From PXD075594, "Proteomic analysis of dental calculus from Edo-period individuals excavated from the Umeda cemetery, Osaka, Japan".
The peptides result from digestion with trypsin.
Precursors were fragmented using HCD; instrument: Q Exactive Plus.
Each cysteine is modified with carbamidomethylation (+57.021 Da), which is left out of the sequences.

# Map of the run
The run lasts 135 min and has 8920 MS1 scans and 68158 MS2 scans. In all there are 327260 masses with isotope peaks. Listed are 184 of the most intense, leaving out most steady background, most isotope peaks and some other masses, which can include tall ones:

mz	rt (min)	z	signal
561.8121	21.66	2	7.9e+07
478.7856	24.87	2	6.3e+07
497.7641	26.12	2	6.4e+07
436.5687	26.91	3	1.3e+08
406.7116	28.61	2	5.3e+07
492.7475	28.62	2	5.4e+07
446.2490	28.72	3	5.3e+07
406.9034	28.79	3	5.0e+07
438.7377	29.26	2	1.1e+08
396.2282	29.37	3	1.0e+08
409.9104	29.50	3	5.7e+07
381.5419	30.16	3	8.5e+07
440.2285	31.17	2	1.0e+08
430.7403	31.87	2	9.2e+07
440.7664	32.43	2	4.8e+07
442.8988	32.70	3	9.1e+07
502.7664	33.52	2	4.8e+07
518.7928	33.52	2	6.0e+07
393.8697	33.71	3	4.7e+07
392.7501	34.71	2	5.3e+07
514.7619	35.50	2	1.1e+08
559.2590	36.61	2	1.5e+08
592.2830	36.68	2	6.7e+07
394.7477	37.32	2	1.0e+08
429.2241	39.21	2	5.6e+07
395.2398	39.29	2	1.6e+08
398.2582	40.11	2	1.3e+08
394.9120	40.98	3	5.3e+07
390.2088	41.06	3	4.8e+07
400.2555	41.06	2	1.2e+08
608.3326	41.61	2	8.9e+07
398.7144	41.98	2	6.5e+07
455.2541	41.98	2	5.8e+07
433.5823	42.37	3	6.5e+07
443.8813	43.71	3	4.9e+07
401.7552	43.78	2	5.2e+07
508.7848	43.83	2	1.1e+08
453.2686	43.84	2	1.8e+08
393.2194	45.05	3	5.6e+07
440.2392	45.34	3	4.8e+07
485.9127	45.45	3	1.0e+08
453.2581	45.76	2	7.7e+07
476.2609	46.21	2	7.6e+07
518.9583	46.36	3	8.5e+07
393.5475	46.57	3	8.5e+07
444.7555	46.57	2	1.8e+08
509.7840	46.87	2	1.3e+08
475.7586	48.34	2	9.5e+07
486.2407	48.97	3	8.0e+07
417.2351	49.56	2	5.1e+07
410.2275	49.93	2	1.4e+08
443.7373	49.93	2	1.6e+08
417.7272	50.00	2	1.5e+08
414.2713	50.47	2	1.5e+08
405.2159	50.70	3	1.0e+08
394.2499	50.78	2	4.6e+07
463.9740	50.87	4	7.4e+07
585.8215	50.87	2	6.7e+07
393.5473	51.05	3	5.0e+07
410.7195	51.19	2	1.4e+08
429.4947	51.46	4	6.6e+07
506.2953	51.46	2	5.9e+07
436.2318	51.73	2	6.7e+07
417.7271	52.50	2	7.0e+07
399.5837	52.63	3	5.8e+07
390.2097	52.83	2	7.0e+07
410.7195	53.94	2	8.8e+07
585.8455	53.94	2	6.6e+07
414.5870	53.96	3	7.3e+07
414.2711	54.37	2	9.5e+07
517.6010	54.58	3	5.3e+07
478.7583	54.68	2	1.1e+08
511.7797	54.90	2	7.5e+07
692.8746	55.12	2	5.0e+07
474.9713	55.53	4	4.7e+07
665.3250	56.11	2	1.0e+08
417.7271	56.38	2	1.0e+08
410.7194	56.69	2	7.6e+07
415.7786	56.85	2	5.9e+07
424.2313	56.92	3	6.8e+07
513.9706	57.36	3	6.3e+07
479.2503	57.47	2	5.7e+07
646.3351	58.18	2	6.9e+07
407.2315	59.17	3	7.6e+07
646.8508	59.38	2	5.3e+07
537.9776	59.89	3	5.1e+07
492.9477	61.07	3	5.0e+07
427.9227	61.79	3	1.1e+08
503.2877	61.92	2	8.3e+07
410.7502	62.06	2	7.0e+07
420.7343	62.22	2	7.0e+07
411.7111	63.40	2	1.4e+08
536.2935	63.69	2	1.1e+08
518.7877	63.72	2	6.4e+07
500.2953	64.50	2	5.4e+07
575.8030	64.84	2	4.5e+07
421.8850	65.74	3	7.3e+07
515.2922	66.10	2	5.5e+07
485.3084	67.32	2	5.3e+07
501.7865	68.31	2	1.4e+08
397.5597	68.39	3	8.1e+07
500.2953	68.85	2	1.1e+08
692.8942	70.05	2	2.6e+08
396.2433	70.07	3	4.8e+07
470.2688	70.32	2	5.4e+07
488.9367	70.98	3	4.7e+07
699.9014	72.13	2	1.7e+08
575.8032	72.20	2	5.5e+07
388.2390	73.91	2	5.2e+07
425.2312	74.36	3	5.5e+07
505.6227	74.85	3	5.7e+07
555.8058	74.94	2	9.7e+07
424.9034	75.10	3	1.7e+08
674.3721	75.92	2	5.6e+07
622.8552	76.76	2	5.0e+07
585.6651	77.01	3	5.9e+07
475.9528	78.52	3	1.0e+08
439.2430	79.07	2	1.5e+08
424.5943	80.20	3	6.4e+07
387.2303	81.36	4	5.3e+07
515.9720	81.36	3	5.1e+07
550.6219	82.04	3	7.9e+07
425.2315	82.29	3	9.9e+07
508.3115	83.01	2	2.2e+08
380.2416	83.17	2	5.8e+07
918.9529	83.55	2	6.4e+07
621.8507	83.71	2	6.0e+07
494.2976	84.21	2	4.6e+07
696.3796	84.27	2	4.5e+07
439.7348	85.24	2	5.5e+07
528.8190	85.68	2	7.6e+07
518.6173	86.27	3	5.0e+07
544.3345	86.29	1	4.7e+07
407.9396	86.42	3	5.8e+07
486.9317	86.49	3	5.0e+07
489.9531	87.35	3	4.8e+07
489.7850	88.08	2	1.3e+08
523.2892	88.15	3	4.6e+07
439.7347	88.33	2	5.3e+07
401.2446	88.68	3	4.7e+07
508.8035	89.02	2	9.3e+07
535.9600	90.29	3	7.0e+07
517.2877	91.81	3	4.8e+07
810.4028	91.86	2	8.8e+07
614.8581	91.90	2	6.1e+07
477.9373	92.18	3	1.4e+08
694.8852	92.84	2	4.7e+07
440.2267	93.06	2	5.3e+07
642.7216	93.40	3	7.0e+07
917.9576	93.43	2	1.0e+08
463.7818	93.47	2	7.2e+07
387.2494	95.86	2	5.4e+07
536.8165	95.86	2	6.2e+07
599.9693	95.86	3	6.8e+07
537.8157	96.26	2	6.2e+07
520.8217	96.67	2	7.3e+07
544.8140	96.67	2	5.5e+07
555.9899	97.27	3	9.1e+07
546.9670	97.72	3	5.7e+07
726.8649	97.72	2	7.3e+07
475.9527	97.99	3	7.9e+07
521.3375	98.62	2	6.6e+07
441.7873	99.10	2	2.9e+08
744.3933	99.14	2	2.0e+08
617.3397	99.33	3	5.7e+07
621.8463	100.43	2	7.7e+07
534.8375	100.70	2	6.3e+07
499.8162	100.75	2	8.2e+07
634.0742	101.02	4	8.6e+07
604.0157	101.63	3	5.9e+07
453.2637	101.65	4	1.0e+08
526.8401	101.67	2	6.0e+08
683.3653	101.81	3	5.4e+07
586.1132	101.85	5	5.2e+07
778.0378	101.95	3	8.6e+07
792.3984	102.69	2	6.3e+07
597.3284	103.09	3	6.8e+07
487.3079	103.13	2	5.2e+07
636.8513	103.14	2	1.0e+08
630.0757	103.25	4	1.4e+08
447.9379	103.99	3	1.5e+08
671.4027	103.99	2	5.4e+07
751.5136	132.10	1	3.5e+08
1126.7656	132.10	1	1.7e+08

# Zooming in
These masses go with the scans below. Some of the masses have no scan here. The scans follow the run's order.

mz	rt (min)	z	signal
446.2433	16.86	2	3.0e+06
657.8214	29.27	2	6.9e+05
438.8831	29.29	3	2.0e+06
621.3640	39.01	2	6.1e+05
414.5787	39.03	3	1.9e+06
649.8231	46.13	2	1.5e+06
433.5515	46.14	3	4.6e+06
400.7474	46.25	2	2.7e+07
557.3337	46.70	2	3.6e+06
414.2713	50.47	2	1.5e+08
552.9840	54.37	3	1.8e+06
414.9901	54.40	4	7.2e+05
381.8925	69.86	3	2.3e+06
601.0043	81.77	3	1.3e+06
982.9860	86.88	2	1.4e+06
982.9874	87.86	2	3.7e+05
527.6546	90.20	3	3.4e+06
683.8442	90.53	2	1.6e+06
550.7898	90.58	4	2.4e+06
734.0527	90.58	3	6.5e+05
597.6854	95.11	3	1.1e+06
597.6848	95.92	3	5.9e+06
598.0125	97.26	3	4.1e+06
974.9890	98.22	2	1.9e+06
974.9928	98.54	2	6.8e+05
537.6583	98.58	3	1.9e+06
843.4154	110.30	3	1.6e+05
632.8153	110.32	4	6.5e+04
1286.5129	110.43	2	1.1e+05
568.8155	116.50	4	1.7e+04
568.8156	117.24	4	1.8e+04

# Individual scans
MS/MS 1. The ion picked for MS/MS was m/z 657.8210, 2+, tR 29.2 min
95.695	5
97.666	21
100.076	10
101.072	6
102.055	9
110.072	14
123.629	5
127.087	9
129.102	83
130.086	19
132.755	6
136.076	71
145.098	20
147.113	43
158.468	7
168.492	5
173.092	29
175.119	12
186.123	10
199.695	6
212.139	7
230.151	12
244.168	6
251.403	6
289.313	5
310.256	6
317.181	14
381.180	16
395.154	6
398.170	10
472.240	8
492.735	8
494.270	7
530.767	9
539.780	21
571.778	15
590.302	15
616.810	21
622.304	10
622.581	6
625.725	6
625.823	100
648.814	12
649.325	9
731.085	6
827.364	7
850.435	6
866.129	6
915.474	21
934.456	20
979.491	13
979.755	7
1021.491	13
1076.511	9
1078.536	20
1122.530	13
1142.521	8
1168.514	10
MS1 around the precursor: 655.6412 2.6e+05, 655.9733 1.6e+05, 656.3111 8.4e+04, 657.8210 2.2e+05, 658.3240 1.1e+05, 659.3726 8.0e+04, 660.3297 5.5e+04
Best candidate: ATYEERLASM[+15.9949]K
ID confidence: 0.99
Fragment matches: 625.82 p-CH4SO++; 129.10 y1-H2O; 136.08 immonium Y; 147.11 y1; 173.09 b2; 539.78 y9-CH4SO++; 145.10 a2; 934.46 b8; 130.09 y1-NH3; 381.18 y3; 590.30 y10-CH4SO++; 571.78 y9++; 317.18 y3-CH4SO; 1021.49 b9; 979.49 y8; 230.15 y2-CH4SO; 648.81 p-H2O++; 1168.51 b10; 622.30 y10++; 102.06 immonium E; 850.44 y7

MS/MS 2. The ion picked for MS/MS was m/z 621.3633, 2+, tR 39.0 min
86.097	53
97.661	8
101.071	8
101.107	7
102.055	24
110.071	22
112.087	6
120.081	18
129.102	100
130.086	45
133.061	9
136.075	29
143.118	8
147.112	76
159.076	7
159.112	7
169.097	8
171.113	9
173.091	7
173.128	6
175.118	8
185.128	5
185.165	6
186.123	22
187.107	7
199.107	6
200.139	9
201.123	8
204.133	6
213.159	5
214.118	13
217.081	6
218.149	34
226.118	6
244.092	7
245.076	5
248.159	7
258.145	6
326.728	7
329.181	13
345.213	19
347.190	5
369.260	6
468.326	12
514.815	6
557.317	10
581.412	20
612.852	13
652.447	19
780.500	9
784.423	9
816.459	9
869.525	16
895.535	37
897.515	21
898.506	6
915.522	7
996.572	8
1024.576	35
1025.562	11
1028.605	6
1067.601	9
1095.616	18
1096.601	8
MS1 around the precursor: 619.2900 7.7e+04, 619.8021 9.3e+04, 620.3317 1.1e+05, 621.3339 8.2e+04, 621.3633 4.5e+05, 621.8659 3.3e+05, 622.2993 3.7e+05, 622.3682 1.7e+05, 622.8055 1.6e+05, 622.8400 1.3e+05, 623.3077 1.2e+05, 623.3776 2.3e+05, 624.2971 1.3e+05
Best candidate: RVIVLAQDEAK
ID confidence: 0.99
Fragment matches: 129.10 y1-H2O; 147.11 y1; 86.10 immonium L/I; 130.09 y1-NH3; 895.54 b8; 1024.58 b9; 218.15 y2; 102.06 immonium E; 581.41 b5; 652.45 b6; 1095.62 b10; 612.85 p-NH3++; 329.18 y3-H2O; 468.33 b4; 200.14 y2-H2O; 1067.60 y10-H2O; 780.50 b7; 201.12 y2-NH3; 101.07 immonium Q; 101.11 immonium K; 326.73 b6++; 244.09 internal-QD; 217.08 internal-DE-CO; 369.26 b3; 112.09 immonium R-NH3; 185.17 internal-VI-CO; 213.16 internal-VI; 245.08 internal-DE; 185.13 internal-LA; 347.19 y3

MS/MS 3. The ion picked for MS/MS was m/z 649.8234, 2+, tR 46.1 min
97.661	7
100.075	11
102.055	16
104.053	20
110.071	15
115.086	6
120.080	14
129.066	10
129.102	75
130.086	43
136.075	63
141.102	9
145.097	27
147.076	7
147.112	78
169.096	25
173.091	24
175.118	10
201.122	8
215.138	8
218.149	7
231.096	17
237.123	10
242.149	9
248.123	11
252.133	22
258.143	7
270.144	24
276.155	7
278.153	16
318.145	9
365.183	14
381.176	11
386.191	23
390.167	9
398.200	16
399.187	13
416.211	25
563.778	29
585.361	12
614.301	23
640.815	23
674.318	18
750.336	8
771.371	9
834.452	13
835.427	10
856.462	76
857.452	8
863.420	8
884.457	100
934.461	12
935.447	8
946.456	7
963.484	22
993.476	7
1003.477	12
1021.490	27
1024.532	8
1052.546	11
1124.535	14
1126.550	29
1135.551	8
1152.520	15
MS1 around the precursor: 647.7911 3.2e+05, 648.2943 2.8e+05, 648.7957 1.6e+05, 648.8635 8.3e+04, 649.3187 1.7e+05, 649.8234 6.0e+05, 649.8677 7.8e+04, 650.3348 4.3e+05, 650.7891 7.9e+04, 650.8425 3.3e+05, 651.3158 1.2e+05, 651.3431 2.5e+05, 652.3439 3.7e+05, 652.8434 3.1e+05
Against scan 1, this peptide measures about 16.00 Da lighter. Recurring here: scan 1's b2, b8, b9 and y1. Moved by the same mass, divided by the ion's charge: scan 1's b10 to 1152.52, y3 to 365.18, y7 to 834.45, y8 to 963.48, y9++ to 563.78.
Best candidate: ATYEERLASMK
ID confidence: 0.99
Fragment matches: 147.11 y1; 129.10 y1-H2O; 136.08 immonium Y; 130.09 y1-NH3; 563.78 y9++; 1126.55 y9; 1021.49 b9; 145.10 a2; 173.09 b2; 640.82 p-H2O++; 614.30 y10++; 963.48 y8; 104.05 immonium M; 278.15 y2; 102.06 immonium E; 1152.52 b10; 1124.54 a10; 365.18 y3; 834.45 y7; 934.46 b8; 1003.48 b9-H2O; 835.43 a7; 318.15 b3-H2O; 750.34 b6; 863.42 b7; 946.46 y8-NH3

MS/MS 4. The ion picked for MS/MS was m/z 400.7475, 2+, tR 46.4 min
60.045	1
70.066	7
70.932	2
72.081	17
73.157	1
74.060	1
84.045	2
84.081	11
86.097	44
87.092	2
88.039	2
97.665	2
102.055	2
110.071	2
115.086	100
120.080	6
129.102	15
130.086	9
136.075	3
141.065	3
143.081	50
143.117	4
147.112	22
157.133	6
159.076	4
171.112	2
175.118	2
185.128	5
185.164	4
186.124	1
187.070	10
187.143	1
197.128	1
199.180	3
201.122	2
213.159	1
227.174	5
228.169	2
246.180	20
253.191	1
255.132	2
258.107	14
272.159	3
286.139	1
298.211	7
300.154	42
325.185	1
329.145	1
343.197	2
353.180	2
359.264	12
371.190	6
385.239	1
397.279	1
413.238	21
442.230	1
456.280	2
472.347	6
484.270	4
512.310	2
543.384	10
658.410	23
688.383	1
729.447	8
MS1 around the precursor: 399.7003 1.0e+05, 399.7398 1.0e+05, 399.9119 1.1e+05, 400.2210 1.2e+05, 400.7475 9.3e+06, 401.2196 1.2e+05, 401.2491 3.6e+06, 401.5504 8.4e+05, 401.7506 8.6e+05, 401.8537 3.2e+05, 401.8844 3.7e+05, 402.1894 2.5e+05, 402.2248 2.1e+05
Best candidate: AAN[+0.9840]ALLVK
ID confidence: 0.99
Fragment matches: 115.09 a2; 143.08 b2; 86.10 immonium L/I; 300.15 internal-N[+0.9840]AL; 658.41 y6; 147.11 y1; 413.24 internal-N[+0.9840]ALL; 246.18 y2; 72.08 immonium V; 129.10 y1-H2O; 258.11 b3; 359.26 y3; 84.08 immonium K-NH3; 187.07 internal-AN[+0.9840]; 543.38 y5; 130.09 y1-NH3; 729.45 y7; 298.21 internal-ALL; 472.35 y4; 157.13 internal-AL-CO; 371.19 internal-AN[+0.9840]AL; 185.13 internal-AL; 227.17 internal-LL; 159.08 internal-AN[+0.9840]-CO; 185.16 internal-LV-CO; 199.18 internal-LL-CO; 228.17 y2-H2O; 213.16 internal-LV; 397.28 internal-ALLV; 442.23 b5; 329.15 b4

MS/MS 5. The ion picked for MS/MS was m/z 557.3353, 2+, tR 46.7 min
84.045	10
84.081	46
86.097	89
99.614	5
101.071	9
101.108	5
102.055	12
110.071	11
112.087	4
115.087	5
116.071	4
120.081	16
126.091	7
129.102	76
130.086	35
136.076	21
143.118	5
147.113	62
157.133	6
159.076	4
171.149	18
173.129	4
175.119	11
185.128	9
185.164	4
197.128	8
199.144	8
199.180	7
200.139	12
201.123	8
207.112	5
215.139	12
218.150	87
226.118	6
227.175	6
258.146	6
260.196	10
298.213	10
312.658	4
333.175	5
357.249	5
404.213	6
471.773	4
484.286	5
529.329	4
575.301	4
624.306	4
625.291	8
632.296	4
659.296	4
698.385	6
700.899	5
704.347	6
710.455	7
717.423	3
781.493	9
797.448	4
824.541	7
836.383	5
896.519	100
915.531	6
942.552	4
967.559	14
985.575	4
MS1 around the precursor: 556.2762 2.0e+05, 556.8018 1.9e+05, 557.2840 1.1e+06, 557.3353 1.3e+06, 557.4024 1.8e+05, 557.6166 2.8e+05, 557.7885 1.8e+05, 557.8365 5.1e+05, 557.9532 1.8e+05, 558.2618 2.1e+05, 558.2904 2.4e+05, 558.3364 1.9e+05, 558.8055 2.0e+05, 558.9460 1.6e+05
Best candidate: VVERLLADAK
ID confidence: 0.99
Fragment matches: 896.52 b8; 86.10 immonium L/I; 218.15 y2; 129.10 y1-H2O; 147.11 y1; 84.08 immonium K-NH3; 130.09 y1-NH3; 171.15 a2; 967.56 b9; 200.14 y2-H2O; 102.06 immonium E; 298.21 internal-LLA; 84.05 immonium E-H2O; 781.49 b7; 185.13 internal-LA; 201.12 y2-NH3; 199.14 b2; 199.18 internal-LL-CO; 710.46 b6; 227.18 internal-LL; 915.53 y8; 404.21 y4; 157.13 internal-LA-CO; 333.18 y3; 484.29 b4; 101.11 immonium K; 112.09 immonium R-NH3

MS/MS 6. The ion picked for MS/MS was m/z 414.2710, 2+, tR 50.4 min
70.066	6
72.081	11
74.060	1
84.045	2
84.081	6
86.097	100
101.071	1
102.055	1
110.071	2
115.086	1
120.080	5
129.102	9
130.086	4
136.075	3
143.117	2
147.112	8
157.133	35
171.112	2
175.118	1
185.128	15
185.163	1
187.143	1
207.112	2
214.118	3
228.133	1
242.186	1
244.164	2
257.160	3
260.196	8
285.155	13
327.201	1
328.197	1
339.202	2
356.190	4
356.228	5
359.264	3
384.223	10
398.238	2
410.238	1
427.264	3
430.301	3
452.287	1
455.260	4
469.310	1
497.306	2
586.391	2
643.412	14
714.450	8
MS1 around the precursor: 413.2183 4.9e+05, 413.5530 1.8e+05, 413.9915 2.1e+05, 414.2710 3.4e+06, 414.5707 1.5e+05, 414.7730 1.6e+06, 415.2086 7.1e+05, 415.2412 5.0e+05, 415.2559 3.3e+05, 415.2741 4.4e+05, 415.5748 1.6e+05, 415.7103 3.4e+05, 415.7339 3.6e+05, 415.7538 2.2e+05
Best candidate: LAGGVAVLK
ID confidence: 0.50
Lower-ranked matches: LAGGVAVIK, probability 0.50
The sequence fits with Ile and with Leu.
Fragment matches (best match): 86.10 immonium L/I; 157.13 a2; 185.13 b2; 643.41 y7; 285.16 internal-AGGV; 72.08 immonium V; 129.10 y1-H2O; 714.45 y8; 260.20 y2; 147.11 y1; 84.08 immonium K-NH3; 130.09 y1-NH3; 214.12 internal-GGV; 359.26 y3; 430.30 y4; 398.24 b5; 586.39 y6; 171.11 internal-VA; 143.12 internal-VA-CO; 228.13 internal-GVA; 242.19 y2-H2O; 327.20 internal-GVAV

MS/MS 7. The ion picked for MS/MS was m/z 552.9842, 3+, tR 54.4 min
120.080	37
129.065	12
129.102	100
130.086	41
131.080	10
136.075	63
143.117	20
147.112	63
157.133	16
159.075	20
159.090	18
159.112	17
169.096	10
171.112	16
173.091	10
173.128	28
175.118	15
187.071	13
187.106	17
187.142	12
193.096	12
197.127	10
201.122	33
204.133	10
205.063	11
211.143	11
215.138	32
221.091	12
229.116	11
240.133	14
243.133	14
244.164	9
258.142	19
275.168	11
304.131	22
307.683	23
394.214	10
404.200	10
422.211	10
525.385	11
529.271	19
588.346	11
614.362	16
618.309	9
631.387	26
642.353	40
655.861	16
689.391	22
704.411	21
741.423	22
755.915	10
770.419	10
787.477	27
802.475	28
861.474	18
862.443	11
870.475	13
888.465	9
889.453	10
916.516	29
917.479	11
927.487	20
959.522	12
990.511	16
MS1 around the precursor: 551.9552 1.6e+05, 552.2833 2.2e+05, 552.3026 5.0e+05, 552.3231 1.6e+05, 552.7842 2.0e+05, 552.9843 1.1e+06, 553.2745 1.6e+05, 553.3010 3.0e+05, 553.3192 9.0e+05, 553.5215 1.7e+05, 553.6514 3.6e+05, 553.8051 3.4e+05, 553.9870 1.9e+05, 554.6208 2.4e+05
Best candidate: GTDRVIVEGVQRVTK
ID confidence: 0.99
Fragment matches: 129.10 y1-H2O; 147.11 y1; 130.09 y1-NH3; 642.35 b6; 916.52 y8; 787.48 y7; 631.39 y5; 307.68 y5-NH3++; 741.42 b7; 159.08 b2; 927.49 b9; 529.27 b5; 614.36 y5-NH3; 655.86 b12++; 870.48 b8; 131.08 a2; 755.92 b14++

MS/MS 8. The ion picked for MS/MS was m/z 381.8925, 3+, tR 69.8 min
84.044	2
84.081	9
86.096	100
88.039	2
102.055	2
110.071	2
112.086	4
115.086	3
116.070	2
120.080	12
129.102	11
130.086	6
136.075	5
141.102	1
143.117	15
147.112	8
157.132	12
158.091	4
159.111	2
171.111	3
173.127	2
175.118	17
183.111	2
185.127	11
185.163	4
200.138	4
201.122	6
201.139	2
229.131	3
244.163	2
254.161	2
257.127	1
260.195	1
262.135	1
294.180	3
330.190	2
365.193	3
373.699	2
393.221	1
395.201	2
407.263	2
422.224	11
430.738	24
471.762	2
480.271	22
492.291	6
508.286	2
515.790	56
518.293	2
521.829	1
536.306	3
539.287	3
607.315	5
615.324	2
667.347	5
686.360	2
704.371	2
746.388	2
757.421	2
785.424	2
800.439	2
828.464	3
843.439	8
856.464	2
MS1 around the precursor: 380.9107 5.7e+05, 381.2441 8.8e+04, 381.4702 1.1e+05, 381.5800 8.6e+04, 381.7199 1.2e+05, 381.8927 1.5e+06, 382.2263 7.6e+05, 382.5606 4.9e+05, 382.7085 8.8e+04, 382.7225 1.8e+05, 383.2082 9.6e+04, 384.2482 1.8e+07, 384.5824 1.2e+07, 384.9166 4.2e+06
Best candidate: IAVPRDVFAR
ID confidence: 0.98
Fragment matches: 86.10 immonium L/I; 515.79 y9++; 430.74 y7++; 480.27 y8++; 175.12 y1; 143.12 internal-AV-CO; 120.08 immonium F; 157.13 a2; 422.22 y7-NH3++; 185.13 b2; 843.44 y7-NH3; 492.29 y4; 607.32 y5; 112.09 immonium R-NH3; 158.09 y1-NH3; 171.11 internal-AV; 229.13 y2-NH3; 88.04 immonium D; 615.32 internal-PRDVF; 373.70 y6-NH3++; 254.16 internal-PR; 686.36 internal-PRDVFA; 746.39 y6-NH3; 471.76 y8-NH3++; 393.22 y3

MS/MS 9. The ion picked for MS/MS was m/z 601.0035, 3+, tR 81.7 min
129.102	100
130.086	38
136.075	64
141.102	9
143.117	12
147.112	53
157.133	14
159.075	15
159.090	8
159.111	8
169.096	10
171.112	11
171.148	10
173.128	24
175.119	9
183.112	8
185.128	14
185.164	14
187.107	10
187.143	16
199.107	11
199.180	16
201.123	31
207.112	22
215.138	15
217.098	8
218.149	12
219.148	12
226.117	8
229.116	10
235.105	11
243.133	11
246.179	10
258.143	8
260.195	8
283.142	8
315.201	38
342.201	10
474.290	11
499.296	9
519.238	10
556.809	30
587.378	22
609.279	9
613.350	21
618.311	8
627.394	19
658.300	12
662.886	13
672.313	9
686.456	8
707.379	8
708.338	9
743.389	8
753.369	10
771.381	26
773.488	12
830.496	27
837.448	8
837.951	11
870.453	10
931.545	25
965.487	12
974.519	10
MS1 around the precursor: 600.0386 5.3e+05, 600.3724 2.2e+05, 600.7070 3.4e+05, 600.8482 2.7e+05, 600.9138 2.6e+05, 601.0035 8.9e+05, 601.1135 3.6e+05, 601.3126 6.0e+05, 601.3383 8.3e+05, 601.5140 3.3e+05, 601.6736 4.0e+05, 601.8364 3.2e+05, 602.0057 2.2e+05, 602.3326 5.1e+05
Best candidate: IKEEDGVVTGSVIEVVK
ID confidence: 0.99
Fragment matches: 129.10 y1-H2O; 147.11 y1; 130.09 y1-NH3; 830.50 y8; 771.38 b7; 931.55 y9; 173.13 y3++; 587.38 y5; 773.49 y7; 474.29 y4; 753.37 b7-H2O; 870.45 b8; 246.18 y2; 342.20 internal-VIE; 672.31 b6; 258.14 internal-VTG; 686.46 y6; 743.39 a7; 707.38 y14-NH3++

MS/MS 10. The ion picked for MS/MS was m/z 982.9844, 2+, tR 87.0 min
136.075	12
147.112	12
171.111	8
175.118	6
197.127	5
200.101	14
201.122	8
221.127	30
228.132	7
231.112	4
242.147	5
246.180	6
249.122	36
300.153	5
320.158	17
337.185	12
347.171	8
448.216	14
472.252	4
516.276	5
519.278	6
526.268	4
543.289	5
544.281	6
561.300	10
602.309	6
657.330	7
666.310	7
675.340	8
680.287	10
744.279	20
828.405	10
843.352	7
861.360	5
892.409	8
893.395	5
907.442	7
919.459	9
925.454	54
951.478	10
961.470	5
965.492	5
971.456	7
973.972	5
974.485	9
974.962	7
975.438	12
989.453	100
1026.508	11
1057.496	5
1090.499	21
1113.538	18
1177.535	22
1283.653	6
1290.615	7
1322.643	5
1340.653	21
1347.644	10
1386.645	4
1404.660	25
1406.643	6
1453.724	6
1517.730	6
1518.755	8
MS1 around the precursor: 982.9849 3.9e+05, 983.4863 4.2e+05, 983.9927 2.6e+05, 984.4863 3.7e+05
Best candidate: TFAQLGGLSTPPEM[+15.9949]TGDVK
ID confidence: 0.99
Fragment matches: 989.45 y9; 925.45 y9-CH4SO; 249.12 b2; 221.13 a2; 1404.66 y14; 1177.54 y11; 1090.50 y10; 1340.65 y14-CH4SO; 1113.54 y11-CH4SO; 320.16 b3; 200.10 internal-AQ; 448.22 b4; 147.11 y1; 1026.51 y10-CH4SO; 561.30 b5; 828.41 y8-CH4SO; 1347.64 y13; 892.41 y8; 347.17 internal-FAQ; 675.34 b7; 201.12 internal-LS; 171.11 internal-LG; 657.33 b7-H2O; 228.13 internal-LGG; 1290.62 y12; 666.31 y6; 246.18 y2; 1517.73 y15; 519.28 y5; 602.31 y6-CH4SO; 973.97 p-H2O++; 242.15 internal-QL; 543.29 b5-H2O; 1386.65 y14-H2O; 231.11 b2-H2O

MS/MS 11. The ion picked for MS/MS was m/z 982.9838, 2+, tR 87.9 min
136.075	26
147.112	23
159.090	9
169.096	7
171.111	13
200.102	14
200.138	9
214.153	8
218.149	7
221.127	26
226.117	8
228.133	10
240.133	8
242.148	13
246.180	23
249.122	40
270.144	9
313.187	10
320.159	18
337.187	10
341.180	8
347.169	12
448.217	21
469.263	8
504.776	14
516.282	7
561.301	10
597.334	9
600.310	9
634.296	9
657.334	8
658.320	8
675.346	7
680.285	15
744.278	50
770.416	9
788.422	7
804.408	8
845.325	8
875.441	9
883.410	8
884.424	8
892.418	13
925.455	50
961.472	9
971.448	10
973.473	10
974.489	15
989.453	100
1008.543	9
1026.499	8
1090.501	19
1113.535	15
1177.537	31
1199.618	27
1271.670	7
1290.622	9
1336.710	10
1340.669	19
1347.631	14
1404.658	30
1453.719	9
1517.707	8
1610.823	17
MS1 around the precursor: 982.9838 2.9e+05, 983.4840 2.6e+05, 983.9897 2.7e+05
The same precursor as scan 10. Recurring here: that scan's y1, y2, y9, y10, y11, y12, y13 and y14.
Best candidate: TFAQLGGLSTPPEM[+15.9949]TGDVK
ID confidence: 0.99
Fragment matches: 989.45 y9; 925.46 y9-CH4SO; 249.12 b2; 1177.54 y11; 1404.66 y14; 221.13 a2; 147.11 y1; 246.18 y2; 448.22 b4; 1090.50 y10; 1340.67 y14-CH4SO; 320.16 b3; 1113.54 y11-CH4SO; 200.10 internal-AQ; 1347.63 y13; 171.11 internal-LG; 242.15 internal-QL; 347.17 internal-FAQ; 561.30 b5; 228.13 internal-LGG; 313.19 internal-AQL; 971.45 y9-H2O; 600.31 b6-H2O; 770.42 b8-H2O; 1290.62 y12; 1026.50 y10-CH4SO; 214.15 internal-QL-CO; 657.33 b7-H2O; 658.32 b7-NH3; 675.35 b7; 788.42 b8

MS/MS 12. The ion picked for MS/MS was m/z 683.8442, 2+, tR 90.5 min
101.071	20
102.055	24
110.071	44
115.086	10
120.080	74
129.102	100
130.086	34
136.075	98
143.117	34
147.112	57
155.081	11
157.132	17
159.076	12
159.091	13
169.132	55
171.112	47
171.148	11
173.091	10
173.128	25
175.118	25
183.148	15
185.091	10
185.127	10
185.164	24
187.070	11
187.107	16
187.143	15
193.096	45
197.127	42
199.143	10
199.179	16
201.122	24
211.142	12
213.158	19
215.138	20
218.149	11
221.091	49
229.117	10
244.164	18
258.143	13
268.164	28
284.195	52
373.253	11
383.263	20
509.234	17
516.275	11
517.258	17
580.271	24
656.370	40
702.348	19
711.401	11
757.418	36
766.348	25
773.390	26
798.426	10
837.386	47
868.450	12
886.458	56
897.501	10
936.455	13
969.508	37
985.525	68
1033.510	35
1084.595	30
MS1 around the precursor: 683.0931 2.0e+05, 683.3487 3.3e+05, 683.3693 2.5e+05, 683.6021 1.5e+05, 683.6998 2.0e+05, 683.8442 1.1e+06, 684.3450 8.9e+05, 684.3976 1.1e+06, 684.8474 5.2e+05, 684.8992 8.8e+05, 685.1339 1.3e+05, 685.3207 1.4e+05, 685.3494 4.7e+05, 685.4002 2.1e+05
Best candidate: GYLPVAWASGM[+15.9949]AK
ID confidence: 0.99
Fragment matches: 129.10 y1-H2O; 136.08 immonium Y; 147.11 y1; 221.09 b2; 837.39 y8; 193.10 a2; 969.51 y10-CH4SO; 1033.51 y10; 130.09 y1-NH3; 268.16 internal-PVA; 773.39 y8-CH4SO; 766.35 y7; 580.27 y6; 201.12 y2-NH3; 702.35 y7-CH4SO; 509.23 y5; 517.26 y10++; 159.09 immonium W; 936.46 y9; 516.28 y6-CH4SO; 218.15 y2

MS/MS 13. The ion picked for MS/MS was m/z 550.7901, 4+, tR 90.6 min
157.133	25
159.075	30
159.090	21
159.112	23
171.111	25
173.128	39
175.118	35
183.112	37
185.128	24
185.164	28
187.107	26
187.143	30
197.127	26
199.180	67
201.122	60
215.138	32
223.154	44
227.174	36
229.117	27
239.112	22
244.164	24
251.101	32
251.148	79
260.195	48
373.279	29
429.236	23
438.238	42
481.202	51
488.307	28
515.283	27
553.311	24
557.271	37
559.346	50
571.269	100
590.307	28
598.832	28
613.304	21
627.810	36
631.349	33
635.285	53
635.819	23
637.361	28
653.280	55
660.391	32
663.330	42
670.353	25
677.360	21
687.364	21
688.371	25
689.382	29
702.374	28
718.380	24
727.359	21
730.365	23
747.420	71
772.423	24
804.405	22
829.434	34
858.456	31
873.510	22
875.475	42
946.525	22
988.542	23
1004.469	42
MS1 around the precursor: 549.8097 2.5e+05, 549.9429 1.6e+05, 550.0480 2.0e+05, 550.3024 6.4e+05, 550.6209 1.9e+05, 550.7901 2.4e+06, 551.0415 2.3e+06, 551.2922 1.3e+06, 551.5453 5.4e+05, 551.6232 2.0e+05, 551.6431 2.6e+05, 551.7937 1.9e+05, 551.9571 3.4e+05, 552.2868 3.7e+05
Best candidate: HLDDATLTHHLAQSTADLLK
ID confidence: 0.99
Fragment matches: 571.27 b10++; 251.15 b2; 747.42 y7; 199.18 internal-LL-CO; 201.12 internal-LD-CO; 653.28 b6; 635.29 b6-H2O; 481.20 b4; 559.35 y5; 260.20 y2; 223.15 a2; 438.24 y8++; 875.48 y8; 1004.47 b9; 663.33 b12++; 627.81 b11++; 227.17 internal-LL; 660.39 y6; 215.14 internal-TL; 858.46 y8-NH3; 187.14 y3++; 373.28 y3; 598.83 y11++; 488.31 y4; 229.12 internal-LD; 197.13 internal-TL-H2O; 688.37 y19+++; 157.13 internal-LA-CO; 185.13 internal-LA; 429.24 y8-H2O++; 239.11 internal-TH; 946.53 y9; 727.36 b13++

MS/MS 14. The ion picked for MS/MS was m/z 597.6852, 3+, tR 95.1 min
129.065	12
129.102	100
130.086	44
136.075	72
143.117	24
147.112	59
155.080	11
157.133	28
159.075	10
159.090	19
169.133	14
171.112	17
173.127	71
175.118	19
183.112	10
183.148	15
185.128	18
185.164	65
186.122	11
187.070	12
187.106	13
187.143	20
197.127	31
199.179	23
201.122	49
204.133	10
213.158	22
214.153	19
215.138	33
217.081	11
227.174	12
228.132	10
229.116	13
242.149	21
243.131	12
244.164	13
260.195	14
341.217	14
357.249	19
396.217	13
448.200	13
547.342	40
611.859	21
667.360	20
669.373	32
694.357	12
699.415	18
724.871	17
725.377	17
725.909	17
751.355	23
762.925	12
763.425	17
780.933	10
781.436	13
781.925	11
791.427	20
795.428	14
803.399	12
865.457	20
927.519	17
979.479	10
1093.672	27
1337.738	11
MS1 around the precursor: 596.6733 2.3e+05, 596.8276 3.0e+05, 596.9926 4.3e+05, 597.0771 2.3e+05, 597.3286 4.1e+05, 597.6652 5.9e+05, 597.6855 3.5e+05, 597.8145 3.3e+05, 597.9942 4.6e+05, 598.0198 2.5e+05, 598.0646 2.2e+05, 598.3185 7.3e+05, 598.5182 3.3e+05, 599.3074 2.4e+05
Best candidate: VIQIDEPAIREGLPLK
ID confidence: 0.99
Fragment matches: 129.10 y1-H2O; 185.16 a2; 147.11 y1; 130.09 y1-NH3; 547.34 y10++; 669.37 y12++; 1093.67 y10; 213.16 b2; 611.86 y11++; 357.25 y3; 725.91 y13++; 341.22 b3; 795.43 b7; 260.20 y2; 781.44 y14-NH3++; 1337.74 y12; 780.93 y14-H2O++
Further peaks fit a co-eluting peptide: TIRQTVIDLGFVDGEK [z=3] - 215.14 b2; 448.20 y4; 699.42 b6; 751.36 y7; 927.52 b8

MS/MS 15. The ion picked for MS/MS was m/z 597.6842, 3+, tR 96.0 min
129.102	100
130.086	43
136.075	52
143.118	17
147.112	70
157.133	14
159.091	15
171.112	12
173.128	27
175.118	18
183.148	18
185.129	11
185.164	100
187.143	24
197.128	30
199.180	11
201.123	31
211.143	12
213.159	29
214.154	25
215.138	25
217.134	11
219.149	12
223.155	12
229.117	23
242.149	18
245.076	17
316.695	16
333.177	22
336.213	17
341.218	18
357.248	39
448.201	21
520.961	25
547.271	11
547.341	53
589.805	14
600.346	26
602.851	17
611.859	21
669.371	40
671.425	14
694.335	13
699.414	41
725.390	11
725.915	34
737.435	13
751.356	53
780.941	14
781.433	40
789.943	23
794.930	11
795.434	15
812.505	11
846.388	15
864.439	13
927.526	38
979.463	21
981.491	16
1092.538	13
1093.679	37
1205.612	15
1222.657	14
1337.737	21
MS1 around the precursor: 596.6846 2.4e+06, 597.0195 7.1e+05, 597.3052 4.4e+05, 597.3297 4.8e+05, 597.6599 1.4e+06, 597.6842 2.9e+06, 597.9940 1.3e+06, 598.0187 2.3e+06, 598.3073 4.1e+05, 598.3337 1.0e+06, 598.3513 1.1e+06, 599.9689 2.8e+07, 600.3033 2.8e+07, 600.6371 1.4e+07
The same precursor as scan 14. Recurring here: that scan's y1, y3, y10, y10++, y11++, y12, y12++ and y13++.
Best candidate: VIQIDEPAIREGLPLK
ID confidence: 0.99
Fragment matches: 129.10 y1-H2O; 185.16 a2; 147.11 y1; 547.34 y10++; 130.09 y1-NH3; 669.37 y12++; 781.43 y14-NH3++; 357.25 y3; 1093.68 y10; 725.92 y13++; 213.16 b2; 789.94 y14++; 611.86 y11++; 1337.74 y12; 341.22 b3; 602.85 y11-H2O++; 780.94 y14-H2O++
Further peaks fit a co-eluting peptide: TIRQTVIDLGFVDGEK [z=3] - 215.14 b2; 333.18 y3; 448.20 y4; 547.27 y5; 600.35 b5; 694.34 y6; 699.41 b6; 751.36 y7; 864.44 y8; 927.53 b8

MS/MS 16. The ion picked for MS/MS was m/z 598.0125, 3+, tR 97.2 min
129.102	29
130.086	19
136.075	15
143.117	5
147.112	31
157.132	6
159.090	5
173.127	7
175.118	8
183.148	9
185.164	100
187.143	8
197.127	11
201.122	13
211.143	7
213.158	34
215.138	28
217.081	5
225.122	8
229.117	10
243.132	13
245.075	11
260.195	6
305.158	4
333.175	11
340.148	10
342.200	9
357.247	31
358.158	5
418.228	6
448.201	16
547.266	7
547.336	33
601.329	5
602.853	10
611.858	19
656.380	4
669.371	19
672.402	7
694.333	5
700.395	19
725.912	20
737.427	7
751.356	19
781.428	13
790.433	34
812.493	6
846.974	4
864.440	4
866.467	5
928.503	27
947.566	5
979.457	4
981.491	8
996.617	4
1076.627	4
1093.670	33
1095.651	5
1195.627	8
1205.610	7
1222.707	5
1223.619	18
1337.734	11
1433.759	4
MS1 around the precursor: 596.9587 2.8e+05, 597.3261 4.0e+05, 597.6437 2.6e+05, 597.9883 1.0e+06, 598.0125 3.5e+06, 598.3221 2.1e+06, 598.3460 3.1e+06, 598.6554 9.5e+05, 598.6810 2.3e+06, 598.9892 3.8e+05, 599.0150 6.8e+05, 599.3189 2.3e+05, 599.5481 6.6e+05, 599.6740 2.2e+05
Compared with scan 14, the neutral mass is about 0.98 Da heavier. The peaks in common include that scan's y2, y3, y10, y10++, y11++, y12, y12++ and y13++. Moved by the same mass: that scan's b3 to 342.20.
Best candidate: VIQ[+0.9840]IDEPAIREGLPLK
ID confidence: 0.99
Fragment matches: 185.16 a2; 213.16 b2; 790.43 y14++; 1093.67 y10; 547.34 y10++; 147.11 y1; 357.25 y3; 129.10 y1-H2O; 215.14 internal-IQ[+0.9840]-CO; 725.91 y13++; 669.37 y12++; 611.86 y11++; 130.09 y1-NH3; 201.12 internal-ID-CO; 781.43 y14-H2O++; 243.13 internal-IQ[+0.9840]; 1337.73 y12; 245.08 internal-DE; 229.12 internal-ID; 602.85 y11-H2O++; 183.15 internal-LP-CO; 342.20 b3; 211.14 internal-LP; 260.20 y2; 812.49 y7; 1222.71 y11; 358.16 internal-Q[+0.9840]ID; 217.08 internal-DE-CO; 846.97 y15++; 996.62 y9

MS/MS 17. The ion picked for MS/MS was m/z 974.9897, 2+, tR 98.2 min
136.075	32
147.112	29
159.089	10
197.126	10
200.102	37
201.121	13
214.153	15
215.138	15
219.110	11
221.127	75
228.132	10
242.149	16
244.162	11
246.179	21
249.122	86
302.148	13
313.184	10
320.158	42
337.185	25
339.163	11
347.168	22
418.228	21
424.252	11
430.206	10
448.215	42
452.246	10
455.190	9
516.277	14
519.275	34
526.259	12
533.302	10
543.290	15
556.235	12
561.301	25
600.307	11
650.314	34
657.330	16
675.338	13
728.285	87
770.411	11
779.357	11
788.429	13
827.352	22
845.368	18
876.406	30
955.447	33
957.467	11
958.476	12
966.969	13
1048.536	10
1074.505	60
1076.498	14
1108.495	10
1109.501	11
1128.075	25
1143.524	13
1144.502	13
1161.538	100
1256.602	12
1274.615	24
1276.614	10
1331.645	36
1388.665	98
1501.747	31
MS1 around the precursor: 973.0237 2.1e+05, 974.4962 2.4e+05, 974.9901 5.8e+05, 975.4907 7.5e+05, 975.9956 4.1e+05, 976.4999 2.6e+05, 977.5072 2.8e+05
Compared with scan 11, the neutral mass is about 15.99 Da lighter. Recurring here: scan 11's b2, b3, b4, b5, b7, b8, y1 and y2. Shifted by that mass: scan 11's y10 to 1074.51, y11 to 1161.54, y12 to 1274.62, y13 to 1331.65, y14 to 1388.67.
Best candidate: TFAQLGGLSTPPEMTGDVK
ID confidence: 0.99
Fragment matches: 1161.54 y11; 1388.67 y14; 249.12 b2; 221.13 a2; 1074.51 y10; 320.16 b3; 448.22 b4; 200.10 internal-AQ; 1331.65 y13; 519.28 y5; 650.31 y6; 955.45 y9-H2O; 1501.75 y15; 876.41 y8; 147.11 y1; 561.30 b5; 1274.62 y12; 347.17 internal-FAQ; 246.18 y2; 418.23 y4; 242.15 internal-QL; 657.33 b7-H2O; 543.29 b5-H2O; 214.15 internal-QL-CO; 302.15 b3-H2O; 788.43 b8; 1143.52 y11-H2O; 675.34 b7; 1144.50 y11-NH3; 201.12 internal-LS; 1256.60 y12-H2O; 779.36 y7; 219.11 internal-FA; 770.41 b8-H2O; 600.31 b6-H2O; 533.30 a5; 228.13 internal-LGG; 313.18 internal-AQL; 430.21 b4-H2O; 455.19 internal-PPEM

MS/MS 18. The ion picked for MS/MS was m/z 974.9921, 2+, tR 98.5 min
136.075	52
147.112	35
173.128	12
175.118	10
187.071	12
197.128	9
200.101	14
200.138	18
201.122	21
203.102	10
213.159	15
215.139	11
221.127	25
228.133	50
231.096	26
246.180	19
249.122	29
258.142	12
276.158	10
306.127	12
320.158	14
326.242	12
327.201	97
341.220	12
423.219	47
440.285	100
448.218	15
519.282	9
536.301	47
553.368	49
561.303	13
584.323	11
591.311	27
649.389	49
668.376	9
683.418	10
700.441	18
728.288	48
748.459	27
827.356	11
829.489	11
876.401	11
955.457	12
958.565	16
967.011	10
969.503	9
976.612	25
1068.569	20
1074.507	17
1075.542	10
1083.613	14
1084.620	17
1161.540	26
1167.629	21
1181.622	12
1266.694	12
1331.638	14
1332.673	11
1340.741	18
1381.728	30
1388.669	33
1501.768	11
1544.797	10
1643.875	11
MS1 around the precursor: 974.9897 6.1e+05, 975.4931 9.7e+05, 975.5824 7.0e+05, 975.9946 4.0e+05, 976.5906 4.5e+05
Same precursor as scan 17 and at about the same time. Recurring here: that scan's y1, y2, y8, y10, y11, y13, y14 and y15.
Best candidate: TFAQLGGLSTPPEMTGDVK
ID confidence: 0.99
Fragment matches: 228.13 internal-LGG; 147.11 y1; 1388.67 y14; 249.12 b2; 1161.54 y11; 221.13 a2; 246.18 y2; 1074.51 y10; 448.22 b4; 320.16 b3; 1331.64 y13; 561.30 b5; 258.14 internal-GLS; 955.46 y9-H2O; 876.40 y8; 1501.77 y15

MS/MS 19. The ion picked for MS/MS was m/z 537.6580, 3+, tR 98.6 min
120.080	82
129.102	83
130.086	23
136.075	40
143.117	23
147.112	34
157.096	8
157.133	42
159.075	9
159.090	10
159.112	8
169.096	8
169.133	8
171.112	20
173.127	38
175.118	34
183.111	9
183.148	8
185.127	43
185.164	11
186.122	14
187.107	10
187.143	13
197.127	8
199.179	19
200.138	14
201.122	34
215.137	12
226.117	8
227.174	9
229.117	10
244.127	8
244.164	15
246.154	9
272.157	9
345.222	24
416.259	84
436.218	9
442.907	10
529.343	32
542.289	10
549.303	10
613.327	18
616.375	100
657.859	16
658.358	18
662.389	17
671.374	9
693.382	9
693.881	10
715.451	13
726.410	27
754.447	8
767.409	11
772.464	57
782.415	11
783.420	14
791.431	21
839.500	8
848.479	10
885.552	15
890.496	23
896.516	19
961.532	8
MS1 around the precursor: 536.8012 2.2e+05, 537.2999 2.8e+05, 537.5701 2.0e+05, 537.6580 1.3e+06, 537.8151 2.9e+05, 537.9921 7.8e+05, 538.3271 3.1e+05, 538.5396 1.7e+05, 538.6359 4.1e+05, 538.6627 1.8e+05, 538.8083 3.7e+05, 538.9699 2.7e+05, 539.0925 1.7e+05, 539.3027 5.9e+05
Best candidate: GKLGAN[+0.9840]AILGVSIAVAR
ID confidence: 0.95
Fragment matches: 616.38 y6; 416.26 y4; 772.46 y8; 175.12 y1; 529.34 y5; 726.41 b8; 345.22 y3; 896.52 b10; 613.33 b7; 885.55 y9; 186.12 b2; 542.29 b6; 246.15 y2; 272.16 internal-SIA; 244.13 internal-GVS; 839.50 b9; 169.10 b2-NH3; 226.12 internal-GVS-H2O; 754.45 y8-H2O

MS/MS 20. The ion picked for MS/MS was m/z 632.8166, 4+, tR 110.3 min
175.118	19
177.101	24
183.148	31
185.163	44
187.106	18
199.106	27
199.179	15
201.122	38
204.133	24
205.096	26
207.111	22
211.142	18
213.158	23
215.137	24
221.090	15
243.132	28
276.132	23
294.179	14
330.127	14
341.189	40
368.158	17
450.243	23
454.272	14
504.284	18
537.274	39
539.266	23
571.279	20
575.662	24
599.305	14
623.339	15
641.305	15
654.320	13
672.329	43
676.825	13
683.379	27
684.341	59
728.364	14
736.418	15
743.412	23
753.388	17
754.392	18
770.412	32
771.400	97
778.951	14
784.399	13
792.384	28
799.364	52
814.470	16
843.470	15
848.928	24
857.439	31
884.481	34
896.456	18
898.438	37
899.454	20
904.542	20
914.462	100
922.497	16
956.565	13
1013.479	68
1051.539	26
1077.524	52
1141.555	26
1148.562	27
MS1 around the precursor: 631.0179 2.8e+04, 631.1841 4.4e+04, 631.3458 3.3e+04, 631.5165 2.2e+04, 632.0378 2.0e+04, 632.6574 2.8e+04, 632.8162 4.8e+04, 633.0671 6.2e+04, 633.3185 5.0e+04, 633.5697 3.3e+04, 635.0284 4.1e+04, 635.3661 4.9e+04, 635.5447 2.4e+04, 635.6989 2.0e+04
Best candidate: KWIEDVLEYGFAYGSSGTALHGK
ID confidence: 0.99
Fragment matches: 914.46 y10; 771.40 b6; 1077.52 y11; 672.33 b5; 341.19 y3; 884.48 b7; 770.41 y8; 857.44 y9; 1148.56 y12; 683.38 y7; 204.13 y2; 539.27 y11++; 276.13 internal-GFA; 187.11 y2-NH3; 896.46 y10-H2O; 753.39 b6-H2O; 368.16 internal-YGF; 454.27 y4; 676.83 y14++; 654.32 b5-H2O

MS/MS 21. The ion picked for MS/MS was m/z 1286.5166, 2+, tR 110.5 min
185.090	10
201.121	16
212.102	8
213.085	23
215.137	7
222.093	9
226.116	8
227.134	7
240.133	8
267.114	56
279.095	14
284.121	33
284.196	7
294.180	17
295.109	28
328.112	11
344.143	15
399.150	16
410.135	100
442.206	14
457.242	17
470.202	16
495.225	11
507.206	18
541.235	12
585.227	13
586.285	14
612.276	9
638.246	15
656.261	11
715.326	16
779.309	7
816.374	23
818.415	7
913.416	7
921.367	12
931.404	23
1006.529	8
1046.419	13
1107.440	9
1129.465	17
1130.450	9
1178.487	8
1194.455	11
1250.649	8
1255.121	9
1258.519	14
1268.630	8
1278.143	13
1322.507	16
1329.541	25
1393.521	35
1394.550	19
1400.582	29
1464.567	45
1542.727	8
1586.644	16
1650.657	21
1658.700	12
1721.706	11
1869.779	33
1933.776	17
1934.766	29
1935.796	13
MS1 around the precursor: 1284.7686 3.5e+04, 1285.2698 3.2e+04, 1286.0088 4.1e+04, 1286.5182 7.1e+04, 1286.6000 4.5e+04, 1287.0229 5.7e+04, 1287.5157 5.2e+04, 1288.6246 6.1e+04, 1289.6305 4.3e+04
Best candidate: MYDIDPDAWAAEMEDTEEYFK via the M+3 peak
ID confidence: 0.90
Fragment matches: 410.14 b3; 267.11 a2; 284.12 internal-PDA; 295.11 b2; 816.37 y6; 931.40 y7; 507.21 internal-YDID; 294.18 y2; 457.24 y3; 715.33 y5; 470.20 internal-PDAW; 399.15 internal-DPDA; 638.25 b5; 344.14 internal-DID; 586.29 y4; 541.24 internal-PDAWA; 921.37 b8; 328.11 internal-DPD; 612.28 internal-PDAWAA; 1107.44 b9; 1178.49 b10

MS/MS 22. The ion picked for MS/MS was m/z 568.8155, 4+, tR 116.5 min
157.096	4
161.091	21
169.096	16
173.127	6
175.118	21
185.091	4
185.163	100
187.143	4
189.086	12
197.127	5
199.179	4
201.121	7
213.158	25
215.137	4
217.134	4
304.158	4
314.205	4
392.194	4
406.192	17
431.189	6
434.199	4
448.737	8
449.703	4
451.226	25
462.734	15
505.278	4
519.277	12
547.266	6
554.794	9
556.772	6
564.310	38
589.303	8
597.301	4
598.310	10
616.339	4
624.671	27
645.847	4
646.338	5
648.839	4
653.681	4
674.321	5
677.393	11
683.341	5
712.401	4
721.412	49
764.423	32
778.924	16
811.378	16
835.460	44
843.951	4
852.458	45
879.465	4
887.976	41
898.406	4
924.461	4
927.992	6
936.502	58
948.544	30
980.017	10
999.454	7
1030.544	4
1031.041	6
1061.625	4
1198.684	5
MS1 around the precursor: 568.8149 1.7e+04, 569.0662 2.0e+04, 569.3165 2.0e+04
Best candidate: VITSPAFDSRHILASILFER
ID confidence: 0.99
Fragment matches: 185.16 a2; 936.50 y16++; 721.41 y12++; 852.46 y14++; 835.46 y7; 887.98 y15++; 564.31 y4; 764.42 y6; 948.54 y8; 624.67 y16+++; 451.23 y3; 213.16 b2; 175.12 y1; 161.09 internal-TS-CO; 778.92 y13++; 169.10 internal-PA; 189.09 internal-TS; 677.39 y5; 980.02 y17++; 201.12 internal-SI; 431.19 internal-PAFD; 1031.04 y18++ 13C; 927.99 y16-NH3++; 173.13 internal-SI-CO; 1198.68 y10; 197.13 internal-IT-H2O; 674.32 internal-PAFDSR; 653.68 y17+++; 187.14 internal-IT-CO; 304.16 y2; 314.21 b3; 1030.54 y18++; 879.47 y15-NH3++; 215.14 internal-IT; 597.30 b11-H2O++; 1061.63 y9; 843.95 y14-NH3++; 157.10 internal-SP-CO; 185.09 internal-SP; 712.40 y12-H2O++; 434.20 y3-NH3

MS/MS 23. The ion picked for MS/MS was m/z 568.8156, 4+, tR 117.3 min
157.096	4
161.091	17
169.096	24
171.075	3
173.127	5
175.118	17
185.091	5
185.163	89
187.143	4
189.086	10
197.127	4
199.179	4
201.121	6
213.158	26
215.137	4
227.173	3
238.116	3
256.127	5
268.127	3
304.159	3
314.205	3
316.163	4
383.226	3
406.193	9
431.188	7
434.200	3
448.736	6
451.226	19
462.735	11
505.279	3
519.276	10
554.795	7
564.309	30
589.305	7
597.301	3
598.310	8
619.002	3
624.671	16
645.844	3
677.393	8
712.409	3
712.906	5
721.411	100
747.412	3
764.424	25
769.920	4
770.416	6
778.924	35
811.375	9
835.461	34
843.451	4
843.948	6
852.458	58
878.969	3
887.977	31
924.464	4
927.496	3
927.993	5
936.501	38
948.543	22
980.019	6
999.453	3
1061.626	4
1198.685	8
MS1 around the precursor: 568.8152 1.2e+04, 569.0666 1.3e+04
The same precursor as scan 22. Recurring here: scan 22's y10, y12++, y13++, y14++, y15++, y16++, y16+++ and y17++.
Best candidate: VITSPAFDSRHILASILFER
ID confidence: 0.99
Fragment matches: 721.41 y12++; 185.16 a2; 852.46 y14++; 936.50 y16++; 778.92 y13++; 835.46 y7; 887.98 y15++; 564.31 y4; 213.16 b2; 764.42 y6; 169.10 internal-PA; 948.54 y8; 451.23 y3; 175.12 y1; 161.09 internal-TS-CO; 624.67 y16+++; 189.09 internal-TS; 677.39 y5; 1198.69 y10; 431.19 internal-PAFD; 770.42 y13-NH3++; 843.95 y14-NH3++; 980.02 y17++; 201.12 internal-SI; 173.13 internal-SI-CO; 927.99 y16-NH3++; 256.13 internal-SPA; 185.09 internal-SP; 712.91 y12-H2O++ 13C; 197.13 internal-IT-H2O; 316.16 internal-PAF; 1061.63 y9; 843.45 y14-H2O++; 769.92 y13-H2O++; 215.14 internal-IT; 199.18 internal-IL-CO; 187.14 internal-IT-CO; 157.10 internal-SP-CO; 712.41 y12-H2O++; 927.50 y16-H2O++; 304.16 y2; 314.21 b3; 434.20 y3-NH3; 171.08 internal-TS-H2O; 878.97 y15-H2O++; 238.12 internal-SPA-H2O; 227.17 internal-IL; 383.23 b4-H2O; 597.30 b11-H2O++

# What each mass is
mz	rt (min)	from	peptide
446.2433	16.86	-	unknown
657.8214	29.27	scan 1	ATYEERLASM[+15.9949]K
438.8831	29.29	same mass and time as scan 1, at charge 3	ATYEERLASM[+15.9949]K
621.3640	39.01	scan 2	RVIVLAQDEAK
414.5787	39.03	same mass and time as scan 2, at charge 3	RVIVLAQDEAK
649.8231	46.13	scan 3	ATYEERLASMK
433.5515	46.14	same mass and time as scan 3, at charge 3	ATYEERLASMK
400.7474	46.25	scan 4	AAN[+0.9840]ALLVK
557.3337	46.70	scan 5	VVERLLADAK
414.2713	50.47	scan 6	LAGGVAVLK (I or L uncertain)
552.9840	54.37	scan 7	GTDRVIVEGVQRVTK
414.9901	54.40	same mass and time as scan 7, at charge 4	GTDRVIVEGVQRVTK
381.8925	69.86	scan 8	IAVPRDVFAR
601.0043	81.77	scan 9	IKEEDGVVTGSVIEVVK
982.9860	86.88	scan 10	TFAQLGGLSTPPEM[+15.9949]TGDVK
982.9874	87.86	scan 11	TFAQLGGLSTPPEM[+15.9949]TGDVK
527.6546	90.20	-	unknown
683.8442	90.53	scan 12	GYLPVAWASGM[+15.9949]AK
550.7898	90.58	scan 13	HLDDATLTHHLAQSTADLLK
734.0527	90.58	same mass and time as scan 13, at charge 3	HLDDATLTHHLAQSTADLLK
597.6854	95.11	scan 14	VIQIDEPAIREGLPLK
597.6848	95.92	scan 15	VIQIDEPAIREGLPLK
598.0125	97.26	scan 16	VIQ[+0.9840]IDEPAIREGLPLK
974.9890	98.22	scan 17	TFAQLGGLSTPPEMTGDVK
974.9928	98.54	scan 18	TFAQLGGLSTPPEMTGDVK
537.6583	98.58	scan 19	GKLGAN[+0.9840]AILGVSIAVAR
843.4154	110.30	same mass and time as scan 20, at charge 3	KWIEDVLEYGFAYGSSGTALHGK
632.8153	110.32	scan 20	KWIEDVLEYGFAYGSSGTALHGK
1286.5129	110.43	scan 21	MYDIDPDAWAAEMEDTEEYFK via the M+3 peak
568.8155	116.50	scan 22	VITSPAFDSRHILASILFER
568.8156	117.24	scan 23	VITSPAFDSRHILASILFER